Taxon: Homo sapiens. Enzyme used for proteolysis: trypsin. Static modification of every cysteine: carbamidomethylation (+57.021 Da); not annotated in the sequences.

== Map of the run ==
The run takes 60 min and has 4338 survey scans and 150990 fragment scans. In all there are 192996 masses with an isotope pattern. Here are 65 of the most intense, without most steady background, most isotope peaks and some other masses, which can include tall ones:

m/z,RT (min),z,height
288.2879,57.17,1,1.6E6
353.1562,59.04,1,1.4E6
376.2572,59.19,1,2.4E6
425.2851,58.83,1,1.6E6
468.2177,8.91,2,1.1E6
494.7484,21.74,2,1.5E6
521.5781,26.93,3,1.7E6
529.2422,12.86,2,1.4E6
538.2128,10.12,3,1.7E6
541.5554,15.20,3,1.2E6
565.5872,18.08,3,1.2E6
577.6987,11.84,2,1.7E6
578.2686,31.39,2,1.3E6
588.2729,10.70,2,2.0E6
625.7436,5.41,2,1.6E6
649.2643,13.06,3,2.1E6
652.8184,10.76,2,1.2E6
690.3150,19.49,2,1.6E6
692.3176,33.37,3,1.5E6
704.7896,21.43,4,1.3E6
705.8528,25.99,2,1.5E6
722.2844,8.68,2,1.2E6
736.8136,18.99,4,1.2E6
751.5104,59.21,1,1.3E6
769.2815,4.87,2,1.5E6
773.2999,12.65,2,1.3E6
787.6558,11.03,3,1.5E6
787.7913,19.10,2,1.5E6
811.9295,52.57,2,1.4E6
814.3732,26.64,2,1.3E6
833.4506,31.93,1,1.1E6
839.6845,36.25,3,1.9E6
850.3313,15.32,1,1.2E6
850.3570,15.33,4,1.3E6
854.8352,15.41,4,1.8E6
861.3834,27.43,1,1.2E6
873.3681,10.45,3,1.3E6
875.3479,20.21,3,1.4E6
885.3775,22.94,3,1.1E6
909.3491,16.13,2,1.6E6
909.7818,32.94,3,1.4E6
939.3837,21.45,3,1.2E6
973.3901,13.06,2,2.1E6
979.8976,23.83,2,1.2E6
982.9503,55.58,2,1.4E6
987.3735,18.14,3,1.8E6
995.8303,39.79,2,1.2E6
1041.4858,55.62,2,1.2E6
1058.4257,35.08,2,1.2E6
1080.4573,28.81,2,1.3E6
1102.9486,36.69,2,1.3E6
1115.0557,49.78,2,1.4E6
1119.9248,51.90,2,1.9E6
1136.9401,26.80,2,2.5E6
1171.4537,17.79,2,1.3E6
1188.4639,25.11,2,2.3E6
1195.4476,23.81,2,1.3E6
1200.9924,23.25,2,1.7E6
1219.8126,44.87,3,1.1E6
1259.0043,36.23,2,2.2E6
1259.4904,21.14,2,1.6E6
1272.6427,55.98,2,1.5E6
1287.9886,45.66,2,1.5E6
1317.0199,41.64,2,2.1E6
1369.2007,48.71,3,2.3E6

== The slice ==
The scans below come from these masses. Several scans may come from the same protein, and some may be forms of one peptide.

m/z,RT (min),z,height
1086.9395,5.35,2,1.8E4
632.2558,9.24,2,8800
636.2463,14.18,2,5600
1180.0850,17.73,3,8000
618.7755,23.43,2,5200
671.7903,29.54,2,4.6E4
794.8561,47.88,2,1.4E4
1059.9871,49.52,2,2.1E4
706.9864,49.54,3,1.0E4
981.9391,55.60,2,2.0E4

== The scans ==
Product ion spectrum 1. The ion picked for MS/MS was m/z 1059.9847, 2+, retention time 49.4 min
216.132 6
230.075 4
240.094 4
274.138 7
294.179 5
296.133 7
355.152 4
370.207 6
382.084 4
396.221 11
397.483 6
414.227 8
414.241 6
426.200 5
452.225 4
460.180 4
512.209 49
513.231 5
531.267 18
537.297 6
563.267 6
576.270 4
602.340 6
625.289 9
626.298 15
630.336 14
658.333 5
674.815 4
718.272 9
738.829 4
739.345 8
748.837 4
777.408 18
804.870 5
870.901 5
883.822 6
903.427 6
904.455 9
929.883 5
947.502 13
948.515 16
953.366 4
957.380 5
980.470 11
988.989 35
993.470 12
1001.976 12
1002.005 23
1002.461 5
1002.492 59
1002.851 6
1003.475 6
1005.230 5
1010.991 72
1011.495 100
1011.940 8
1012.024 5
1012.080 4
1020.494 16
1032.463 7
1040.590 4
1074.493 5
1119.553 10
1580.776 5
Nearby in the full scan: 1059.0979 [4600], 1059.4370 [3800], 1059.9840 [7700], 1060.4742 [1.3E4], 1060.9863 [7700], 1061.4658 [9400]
Best hit: RYPNVFGIGDCTNLPTS[+79.9663]K
Assignment confidence: 95%
Peak labels:
1011.495,precursor-H3PO4(2+) isotope
1010.991,precursor-H3PO4(2+)
512.209,y4
777.408,b6
531.267,b4
630.336,b5
947.502,b8
1119.553,b10
625.289,y5
739.345,y6
903.427,b16(2+)
216.132,y2-H3PO4
414.241,y4-H3PO4
602.340,a5
1074.493,y10-H3PO4
738.829,b13-H2O(2+)

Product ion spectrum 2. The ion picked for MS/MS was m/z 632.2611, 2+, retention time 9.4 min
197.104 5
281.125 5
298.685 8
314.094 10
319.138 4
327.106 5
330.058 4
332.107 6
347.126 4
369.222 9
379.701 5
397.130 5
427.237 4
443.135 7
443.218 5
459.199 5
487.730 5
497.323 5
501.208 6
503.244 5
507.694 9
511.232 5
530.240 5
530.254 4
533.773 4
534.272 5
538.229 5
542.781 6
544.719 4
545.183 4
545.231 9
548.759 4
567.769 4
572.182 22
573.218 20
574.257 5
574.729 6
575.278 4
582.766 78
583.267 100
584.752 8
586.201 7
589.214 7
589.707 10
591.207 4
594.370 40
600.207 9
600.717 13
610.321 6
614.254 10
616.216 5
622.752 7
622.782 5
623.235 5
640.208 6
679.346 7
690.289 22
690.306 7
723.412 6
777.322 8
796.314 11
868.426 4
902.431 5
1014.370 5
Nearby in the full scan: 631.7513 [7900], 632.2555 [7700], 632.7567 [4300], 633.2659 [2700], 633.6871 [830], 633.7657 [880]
Best hit: S[+79.9663]EDEEPPPKR
Assignment confidence: 99%
Peak labels:
583.267,precursor-H3PO4(2+)
594.370,y5
572.182,b5-H3PO4
314.094,b3-H3PO4
443.135,b4-H3PO4
723.412,y6
497.323,y4
548.759,y9(2+)

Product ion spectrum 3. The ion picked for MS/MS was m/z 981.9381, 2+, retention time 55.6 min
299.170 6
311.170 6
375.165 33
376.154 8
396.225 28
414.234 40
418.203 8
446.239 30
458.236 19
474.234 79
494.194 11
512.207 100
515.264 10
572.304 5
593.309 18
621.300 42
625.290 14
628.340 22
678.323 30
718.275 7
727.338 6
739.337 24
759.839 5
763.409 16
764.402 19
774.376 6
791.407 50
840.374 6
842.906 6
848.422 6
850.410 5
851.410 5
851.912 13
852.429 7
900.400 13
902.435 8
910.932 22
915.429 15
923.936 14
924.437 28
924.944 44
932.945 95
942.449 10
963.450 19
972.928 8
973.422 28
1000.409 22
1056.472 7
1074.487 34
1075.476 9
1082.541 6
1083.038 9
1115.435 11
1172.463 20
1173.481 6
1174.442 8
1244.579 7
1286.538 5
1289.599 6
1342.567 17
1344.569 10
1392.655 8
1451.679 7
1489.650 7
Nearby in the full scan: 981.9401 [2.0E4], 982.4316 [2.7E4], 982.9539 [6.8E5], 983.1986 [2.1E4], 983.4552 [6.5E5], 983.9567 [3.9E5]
Against scan 1, this peptide measures about 156.09 Da lighter. Shared peaks include that scan's y4, y5 and y6. Moved by the same mass: scan 1's b4 to 375.165 (b3 here), b5 to 474.234 (b4 here), b6 to 621.300 (b5 here), b8 to 791.407 (b7 here), b10 to 963.450 (b9 here).
Best hit: YPNVFGIGDCTNLPTS[+79.9663]K
Assignment confidence: 85%
Could also be: YPNVFGIGDCTNLPT[+79.9663]SK (15%)
The fragments leave the site open.
Peak labels (first sequence):
512.207,y4
932.945,precursor-H3PO4(2+)
474.234,b4
791.407,b7
621.300,b5
414.234,y4-H3PO4
1074.487,y10-H3PO4
375.165,b3
446.239,a4
678.323,b6
973.422,precursor-NH3(2+)
739.337,y6
628.340,PNVFGI internal
1000.409,y8
1172.463,y10
458.236,PNVF internal
963.450,b9
593.309,a5
1342.567,y12
763.409,a7
625.290,y5
900.400,y16(2+)
1115.435,y9
494.194,y4-H2O
902.435,y8-H3PO4
972.928,precursor-H2O(2+)
1489.650,y13
1451.679,b13
1244.579,y12-H3PO4
311.170,PNV internal
840.374,y7
848.422,b8
774.376,b7-NH3
851.410,y16-H3PO4(2+)

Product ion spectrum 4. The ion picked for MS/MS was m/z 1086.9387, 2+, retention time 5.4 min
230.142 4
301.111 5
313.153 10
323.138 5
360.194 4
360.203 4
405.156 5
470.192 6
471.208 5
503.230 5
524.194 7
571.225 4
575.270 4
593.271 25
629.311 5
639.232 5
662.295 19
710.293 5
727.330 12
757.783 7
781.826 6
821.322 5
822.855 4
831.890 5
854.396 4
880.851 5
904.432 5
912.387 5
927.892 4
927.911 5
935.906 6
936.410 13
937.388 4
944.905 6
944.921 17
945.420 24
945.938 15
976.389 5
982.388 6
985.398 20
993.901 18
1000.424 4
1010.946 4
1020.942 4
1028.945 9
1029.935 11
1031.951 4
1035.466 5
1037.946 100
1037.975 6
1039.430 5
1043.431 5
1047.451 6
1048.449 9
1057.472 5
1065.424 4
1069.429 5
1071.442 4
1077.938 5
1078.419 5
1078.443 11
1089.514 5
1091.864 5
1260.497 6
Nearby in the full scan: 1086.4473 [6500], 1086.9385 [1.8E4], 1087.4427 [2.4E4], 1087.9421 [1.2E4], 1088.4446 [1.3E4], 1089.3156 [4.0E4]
Best hit: GEPENEEKEENKS[+79.9663]SEETK
Assignment confidence: 35%
Could also be: GEPENEEKEENKSSEET[+79.9663]K (35%); GEPENEEKEENKSS[+79.9663]EETK (20%)
The fragments leave the site open.
Peak labels (first sequence):
1037.946,precursor-H3PO4(2+)
593.271,y5
945.420,y16-H3PO4(2+) isotope
985.398,y8-NH3
662.295,y6-H3PO4
993.901,y16(2+)
944.921,y16-H3PO4(2+)
727.330,PENEEK internal
1078.443,precursor-H2O(2+) isotope
470.192,EPEN internal
1260.497,y10
831.890,y14-H3PO4(2+)
639.232,b6-NH3
880.851,y14(2+)
904.432,y8-H3PO4
1077.938,precursor-H2O(2+)
1078.419,precursor-NH3(2+)
575.270,y5-H2O

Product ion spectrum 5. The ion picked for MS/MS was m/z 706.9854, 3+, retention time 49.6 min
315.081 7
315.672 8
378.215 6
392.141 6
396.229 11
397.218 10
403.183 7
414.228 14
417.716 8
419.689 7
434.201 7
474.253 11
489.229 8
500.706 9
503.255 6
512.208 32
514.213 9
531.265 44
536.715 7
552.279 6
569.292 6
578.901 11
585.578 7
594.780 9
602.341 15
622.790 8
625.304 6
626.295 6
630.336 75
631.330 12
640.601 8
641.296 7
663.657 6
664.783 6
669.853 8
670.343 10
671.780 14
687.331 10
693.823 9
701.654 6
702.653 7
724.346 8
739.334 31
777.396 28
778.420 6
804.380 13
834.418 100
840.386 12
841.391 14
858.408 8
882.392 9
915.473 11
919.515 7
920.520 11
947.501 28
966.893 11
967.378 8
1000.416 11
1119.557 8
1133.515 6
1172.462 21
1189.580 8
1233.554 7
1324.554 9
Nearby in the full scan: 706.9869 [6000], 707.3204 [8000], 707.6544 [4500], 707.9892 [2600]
The same neutral mass as scan 1, in a different charge state and at about the same time. Recurring here: scan 1's b4, b5, b6, b8, b10, y4, y5 and y6.
Best hit: RYPNVFGIGDCTNLPTS[+79.9663]K
Assignment confidence: 80%
Could also be: RYPNVFGIGDCTNLPT[+79.9663]SK (20%)
The fragments leave the site open.
Peak labels (first sequence):
834.418,b7
630.336,b5
531.265,b4
512.208,y4
739.334,y6
777.396,b6
947.501,b8
1172.462,y10
602.341,a5
414.228,y4-H3PO4
671.780,y12(2+)
804.380,b14(2+)
840.386,y7
474.253,b8(2+)
1000.416,y8
500.706,y8(2+)
1324.554,y12-H2O
622.790,y12-H3PO4(2+)
417.716,b7(2+)
1119.557,b10
315.672,b5(2+)
919.515,a8
625.304,y5

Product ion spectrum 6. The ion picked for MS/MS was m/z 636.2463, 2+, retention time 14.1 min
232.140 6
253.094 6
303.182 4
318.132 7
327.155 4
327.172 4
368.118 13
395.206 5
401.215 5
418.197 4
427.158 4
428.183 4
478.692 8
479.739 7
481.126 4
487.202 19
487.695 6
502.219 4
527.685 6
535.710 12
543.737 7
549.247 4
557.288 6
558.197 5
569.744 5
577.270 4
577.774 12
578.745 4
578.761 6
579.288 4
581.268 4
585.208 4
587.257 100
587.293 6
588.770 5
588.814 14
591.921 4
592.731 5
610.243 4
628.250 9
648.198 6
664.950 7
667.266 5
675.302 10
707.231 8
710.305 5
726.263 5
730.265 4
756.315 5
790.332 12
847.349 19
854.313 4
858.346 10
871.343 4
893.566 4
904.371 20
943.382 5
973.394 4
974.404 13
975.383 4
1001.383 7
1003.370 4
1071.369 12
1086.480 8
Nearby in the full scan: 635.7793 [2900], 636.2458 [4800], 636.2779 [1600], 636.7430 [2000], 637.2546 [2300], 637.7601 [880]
Best hit: SLS[+79.9663]GGDQEDAGR
Assignment confidence: 99%
Peak labels:
587.257,precursor-H3PO4(2+)
904.371,y9
487.202,y10-H3PO4(2+)
847.349,y8
368.118,b3
790.332,y7
1071.369,y10
675.302,y6
707.231,b7-H2O
1086.480,y11-H3PO4
543.737,y11-H3PO4(2+)
527.685,y10-NH3(2+)
232.140,y2
756.315,b8-H3PO4
592.731,y11(2+)
327.172,b4-H3PO4
871.343,b9-H3PO4
303.182,y3
418.197,y4
973.394,y10-H3PO4

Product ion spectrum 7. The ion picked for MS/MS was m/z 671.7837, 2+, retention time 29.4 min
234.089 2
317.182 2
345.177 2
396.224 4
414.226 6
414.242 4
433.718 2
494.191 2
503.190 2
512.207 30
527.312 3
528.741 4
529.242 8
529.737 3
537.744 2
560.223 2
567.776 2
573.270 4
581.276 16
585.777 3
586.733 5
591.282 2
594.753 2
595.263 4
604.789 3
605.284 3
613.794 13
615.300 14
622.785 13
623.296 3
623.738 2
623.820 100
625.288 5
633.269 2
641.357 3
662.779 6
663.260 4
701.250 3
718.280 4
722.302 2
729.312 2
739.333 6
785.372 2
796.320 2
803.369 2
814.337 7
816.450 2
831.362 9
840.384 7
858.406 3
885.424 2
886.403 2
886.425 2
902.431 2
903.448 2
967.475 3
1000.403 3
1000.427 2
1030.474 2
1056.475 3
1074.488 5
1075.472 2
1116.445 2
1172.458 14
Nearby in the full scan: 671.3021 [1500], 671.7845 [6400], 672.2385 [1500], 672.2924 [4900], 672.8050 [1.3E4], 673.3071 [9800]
Against scan 3, this peptide measures about 620.31 Da lighter. Recurring here: that scan's y4, y5, y6, y7, y8 and y10. Shifted by that mass: that scan's b13 to 831.362 (b8 here).
Best hit: GIGDCTNLPTS[+79.9663]K
Assignment confidence: 75%
Could also be: GIGDCTNLPT[+79.9663]SK (20%)
The fragments leave the site open.
Peak labels (first sequence):
512.207,y4
1172.458,y10
831.362,b8
840.384,y7
814.337,b8-NH3
739.333,y6
662.779,precursor-H2O(2+)
586.733,y10(2+)
625.288,y5
1074.488,y10-H3PO4
718.280,b7
1000.403,y8
701.250,b7-NH3
641.357,y6-H3PO4
527.312,y5-H3PO4
537.744,y10-H3PO4(2+)
803.369,a8
317.182,y3-H3PO4
722.302,y6-NH3
503.190,b5
494.191,y4-H2O
902.431,y8-H3PO4

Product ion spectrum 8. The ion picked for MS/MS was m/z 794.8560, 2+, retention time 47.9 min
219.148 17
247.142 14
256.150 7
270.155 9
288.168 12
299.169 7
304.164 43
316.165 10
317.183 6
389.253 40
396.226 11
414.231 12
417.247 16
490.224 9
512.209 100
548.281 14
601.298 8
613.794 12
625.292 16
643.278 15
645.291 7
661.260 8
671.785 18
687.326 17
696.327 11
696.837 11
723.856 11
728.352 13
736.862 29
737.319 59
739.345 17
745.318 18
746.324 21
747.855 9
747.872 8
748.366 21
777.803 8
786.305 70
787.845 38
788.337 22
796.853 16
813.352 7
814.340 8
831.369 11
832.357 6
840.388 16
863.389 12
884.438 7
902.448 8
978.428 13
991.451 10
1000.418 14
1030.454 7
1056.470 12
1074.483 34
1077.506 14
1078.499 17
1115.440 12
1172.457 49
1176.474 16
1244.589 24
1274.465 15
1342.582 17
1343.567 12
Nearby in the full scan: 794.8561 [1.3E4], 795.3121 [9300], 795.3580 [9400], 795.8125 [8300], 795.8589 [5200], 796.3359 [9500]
Compared with scan 3, this peptide measures about 374.16 Da lighter. Shared peaks include scan 3's y4, y5, y6, y7, y8, y9, y10 and y12. Moved by the same mass: that scan's b5 to 247.142 (b2 here), b6 to 304.164 (b3 here), b7 to 417.247 (b4 here), b13 to 1077.506 (b10 here).
Best hit: VFGIGDCTNLPTS[+79.9663]K
Assignment confidence: 75%
Could also be: VFGIGDCTNLPT[+79.9663]SK (25%)
The fragments leave the site open.
Peak labels (first sequence):
512.209,y4
1172.457,y10
304.164,b3
389.253,a4
1074.483,y10-H3PO4
1244.589,y12-H3PO4
671.785,y12(2+)
745.318,y13(2+)
219.148,a2
1342.582,y12
739.345,y6
840.388,y7
625.292,y5
417.247,b4
643.278,y11(2+)
1077.506,b10
1000.418,y8
247.142,b2
414.231,y4-H3PO4
1115.440,y9
696.327,y13-H3PO4(2+)
902.448,y8-H3PO4
832.357,b8-H2O
317.183,y3-H3PO4

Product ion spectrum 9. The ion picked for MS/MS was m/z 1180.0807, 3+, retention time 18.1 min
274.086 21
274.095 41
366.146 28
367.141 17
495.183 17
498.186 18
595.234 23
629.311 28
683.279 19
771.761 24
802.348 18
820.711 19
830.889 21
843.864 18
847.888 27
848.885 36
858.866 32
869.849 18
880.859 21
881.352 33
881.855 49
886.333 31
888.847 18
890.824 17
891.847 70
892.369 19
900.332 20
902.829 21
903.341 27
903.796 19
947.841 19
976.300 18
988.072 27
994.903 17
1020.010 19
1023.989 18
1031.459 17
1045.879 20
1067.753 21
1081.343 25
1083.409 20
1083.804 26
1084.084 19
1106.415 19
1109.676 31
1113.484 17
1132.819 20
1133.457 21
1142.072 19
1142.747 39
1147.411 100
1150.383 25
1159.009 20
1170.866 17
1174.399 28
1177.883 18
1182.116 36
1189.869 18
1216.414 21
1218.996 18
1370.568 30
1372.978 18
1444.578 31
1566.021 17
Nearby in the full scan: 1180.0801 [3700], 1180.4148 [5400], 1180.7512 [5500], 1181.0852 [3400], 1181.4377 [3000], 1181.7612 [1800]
Best hit: KEPDDSRDEDEDEDESS[+79.9663]EEDS[+79.9663]EDEEPPPK
Assignment confidence: 25%
Could also be: KEPDDSRDEDEDEDES[+79.9663]SEEDS[+79.9663]EDEEPPPK (20%); KEPDDSRDEDEDEDES[+79.9663]S[+79.9663]EEDSEDEEPPPK (10%); something else (45%)
The fragments leave the site open.
Peak labels (first sequence):
1147.411,precursor-H3PO4(3+)
1174.399,precursor-NH3(3+)
1150.383,b19-NH3(2+)
902.829,b15(2+)
1216.414,b20(2+)
1372.978,b23-H3PO4(2+)

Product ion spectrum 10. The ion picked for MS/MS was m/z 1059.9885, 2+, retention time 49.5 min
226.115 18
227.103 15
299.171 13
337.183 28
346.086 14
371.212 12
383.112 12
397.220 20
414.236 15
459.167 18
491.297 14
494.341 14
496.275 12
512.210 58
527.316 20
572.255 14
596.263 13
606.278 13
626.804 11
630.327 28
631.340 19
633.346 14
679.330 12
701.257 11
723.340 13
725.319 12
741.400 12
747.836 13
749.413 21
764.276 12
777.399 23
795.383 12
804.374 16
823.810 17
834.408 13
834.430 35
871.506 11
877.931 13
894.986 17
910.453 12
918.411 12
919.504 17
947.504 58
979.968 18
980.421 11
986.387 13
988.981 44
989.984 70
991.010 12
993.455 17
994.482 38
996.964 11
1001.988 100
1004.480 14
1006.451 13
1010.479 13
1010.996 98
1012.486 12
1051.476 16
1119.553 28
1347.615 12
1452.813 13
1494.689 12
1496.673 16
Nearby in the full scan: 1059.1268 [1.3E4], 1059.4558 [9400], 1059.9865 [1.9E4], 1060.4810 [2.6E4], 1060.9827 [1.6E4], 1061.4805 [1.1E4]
Same precursor as scan 1 and at about the same time. Shared peaks include scan 1's b5, b6, b8, b10 and y4.
Best hit: RYPNVFGIGDCTNLPTS[+79.9663]K
Assignment confidence: 85%
Could also be: RYPNVFGIGDCTNLPT[+79.9663]SK (5%)
The fragments leave the site open.
Peak labels (first sequence):
1010.996,precursor-H3PO4(2+)
512.210,y4
947.504,b8
834.430,b7
1119.553,b10
630.327,b5
777.399,b6
527.316,y5-H3PO4
919.504,a8
1051.476,precursor-NH3(2+)
804.374,b14(2+)
414.236,y4-H3PO4
747.836,b13(2+)
795.383,b14-H2O(2+)
1494.689,b13

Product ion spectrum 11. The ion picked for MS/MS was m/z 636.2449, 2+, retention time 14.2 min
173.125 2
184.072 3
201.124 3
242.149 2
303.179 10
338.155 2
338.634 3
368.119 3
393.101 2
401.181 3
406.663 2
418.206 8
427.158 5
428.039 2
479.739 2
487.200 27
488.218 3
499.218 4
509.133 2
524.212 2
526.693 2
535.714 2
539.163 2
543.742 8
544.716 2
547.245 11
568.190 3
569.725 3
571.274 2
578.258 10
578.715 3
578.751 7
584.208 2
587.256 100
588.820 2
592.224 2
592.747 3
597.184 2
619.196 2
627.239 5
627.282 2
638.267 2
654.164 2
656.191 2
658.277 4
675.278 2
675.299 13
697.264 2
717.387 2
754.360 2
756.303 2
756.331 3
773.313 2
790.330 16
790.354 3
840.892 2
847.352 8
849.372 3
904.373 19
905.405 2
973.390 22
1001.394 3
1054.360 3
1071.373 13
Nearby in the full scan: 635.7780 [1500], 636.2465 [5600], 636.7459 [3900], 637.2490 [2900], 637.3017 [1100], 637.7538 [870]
Same precursor as scan 6 and at about the same time. The peaks in common include that scan's b3, y3, y4, y6, y7, y8, y9 and y10.
Best hit: SLS[+79.9663]GGDQEDAGR
Assignment confidence: 99%
Peak labels:
587.256,precursor-H3PO4(2+)
487.200,y10-H3PO4(2+)
973.390,y10-H3PO4
904.373,y9
790.330,y7
1071.373,y10
675.299,y6
547.245,y5
303.179,y3
847.352,y8
418.206,y4
543.742,y11-H3PO4(2+)
627.239,precursor-H2O(2+)
658.277,y6-NH3
499.218,b6-H3PO4
368.119,b3
201.124,b2
1054.360,y10-NH3
401.181,y4-NH3
597.184,b6
584.208,y11-NH3(2+)
627.282,b7-H3PO4
338.155,y6(2+)
773.313,y7-NH3
756.303,b8-H3PO4

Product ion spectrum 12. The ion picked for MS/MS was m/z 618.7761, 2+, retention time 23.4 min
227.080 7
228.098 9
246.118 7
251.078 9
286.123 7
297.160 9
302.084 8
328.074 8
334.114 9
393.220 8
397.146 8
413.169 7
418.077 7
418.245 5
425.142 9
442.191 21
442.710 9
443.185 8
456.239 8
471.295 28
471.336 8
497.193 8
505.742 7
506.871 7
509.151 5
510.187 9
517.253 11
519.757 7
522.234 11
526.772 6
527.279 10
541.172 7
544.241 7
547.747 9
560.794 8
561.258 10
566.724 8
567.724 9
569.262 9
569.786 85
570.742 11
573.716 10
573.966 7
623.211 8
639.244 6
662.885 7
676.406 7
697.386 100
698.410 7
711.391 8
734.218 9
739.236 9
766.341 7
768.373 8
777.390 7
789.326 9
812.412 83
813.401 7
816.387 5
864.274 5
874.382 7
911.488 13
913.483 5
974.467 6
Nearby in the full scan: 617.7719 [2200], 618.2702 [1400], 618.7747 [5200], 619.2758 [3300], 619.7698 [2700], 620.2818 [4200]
Best hit: S[+79.9663]SAVDPEPQVK
Assignment confidence: 45%
Could also be: SS[+79.9663]AVDPEPQVK (40%)
The fragments leave the site open.
Peak labels (first sequence):
697.386,y6
569.786,precursor-H3PO4(2+)
812.412,y7
471.295,y4
442.191,b5-H3PO4
911.488,y8
425.142,b4
228.098,b3-H3PO4
456.239,y8(2+)
397.146,a4
526.772,y10-NH3(2+)

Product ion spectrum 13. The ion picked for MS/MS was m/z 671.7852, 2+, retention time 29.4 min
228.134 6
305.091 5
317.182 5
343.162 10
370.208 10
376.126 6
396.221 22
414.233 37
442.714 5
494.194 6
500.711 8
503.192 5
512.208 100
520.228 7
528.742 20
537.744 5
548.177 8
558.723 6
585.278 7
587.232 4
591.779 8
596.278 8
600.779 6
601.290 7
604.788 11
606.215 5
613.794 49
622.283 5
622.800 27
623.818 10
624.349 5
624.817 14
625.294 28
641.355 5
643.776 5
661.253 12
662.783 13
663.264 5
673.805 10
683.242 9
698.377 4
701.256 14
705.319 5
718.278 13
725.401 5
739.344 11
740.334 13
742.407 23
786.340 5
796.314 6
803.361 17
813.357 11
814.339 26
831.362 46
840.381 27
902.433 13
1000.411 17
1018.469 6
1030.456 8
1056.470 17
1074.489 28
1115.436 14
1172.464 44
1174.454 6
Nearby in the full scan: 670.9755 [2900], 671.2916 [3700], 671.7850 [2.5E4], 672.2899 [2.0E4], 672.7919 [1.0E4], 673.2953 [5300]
Compared with scan 3, the neutral mass is about 620.31 Da lighter. Shared peaks include that scan's y4, y5, y6, y7, y8, y9 and y10. Shifted by that mass: that scan's b13 to 831.362 (b8 here).
Best hit: GIGDCTNLPTS[+79.9663]K
Assignment confidence: 85%
Could also be: GIGDCTNLPT[+79.9663]SK (15%)
The fragments leave the site open.
Peak labels (first sequence):
512.208,y4
831.362,b8
1172.464,y10
414.233,y4-H3PO4
625.294,y5
1074.489,y10-H3PO4
840.381,y7
622.800,precursor-H3PO4(2+)
814.339,b8-NH3
742.407,y7-H3PO4
1000.411,y8
701.256,b7-NH3
1115.436,y9
902.433,y8-H3PO4
718.278,b7
662.783,precursor-H2O(2+)
739.344,y6
813.357,b8-H2O
343.162,b4
500.711,y8(2+)
494.194,y4-H2O
376.126,CTN internal
228.134,b3
317.182,y3-H3PO4
503.192,b5
537.744,y10-H3PO4(2+)
663.264,precursor-NH3(2+)
641.355,y6-H3PO4

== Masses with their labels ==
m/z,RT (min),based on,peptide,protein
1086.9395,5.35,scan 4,GEPENEEKEENKS[+79.9663]SEETK (site uncertain),HP1BP3
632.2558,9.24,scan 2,S[+79.9663]EDEEPPPKR,HP1BP3
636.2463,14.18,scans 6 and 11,SLS[+79.9663]GGDQEDAGR,NAGK
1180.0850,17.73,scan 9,KEPDDSRDEDEDEDESS[+79.9663]EEDS[+79.9663]EDEEPPPK (only a guess),"HP1BP3, if the peptide is right"
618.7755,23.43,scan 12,S[+79.9663]SAVDPEPQVK (site uncertain),HP1BP3
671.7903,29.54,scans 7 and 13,GIGDCTNLPTS[+79.9663]K (site uncertain),SQOR
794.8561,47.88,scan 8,VFGIGDCTNLPTS[+79.9663]K (site uncertain),SQOR
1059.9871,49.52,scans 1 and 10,RYPNVFGIGDCTNLPTS[+79.9663]K,SQOR
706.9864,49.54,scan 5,RYPNVFGIGDCTNLPTS[+79.9663]K (site uncertain),SQOR
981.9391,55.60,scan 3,YPNVFGIGDCTNLPTS[+79.9663]K (site uncertain),SQOR

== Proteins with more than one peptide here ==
- Scans 1, 3, 5, 7, 8, 10 and 13: 4 peptides of Sulfide:quinone oxidoreductase, mitochondrial (SQOR, Q9Y6N5). These scans cover residues 327-344 of its 450 residues.
- Scans 2, 4 and 12: 3 peptides of Heterochromatin protein 1-binding protein 3 (HP1BP3, Q5SSJ5). These scans cover residues 98-115, 248-258 and 446-455 of its 553 residues. Scan 9 may belong here too.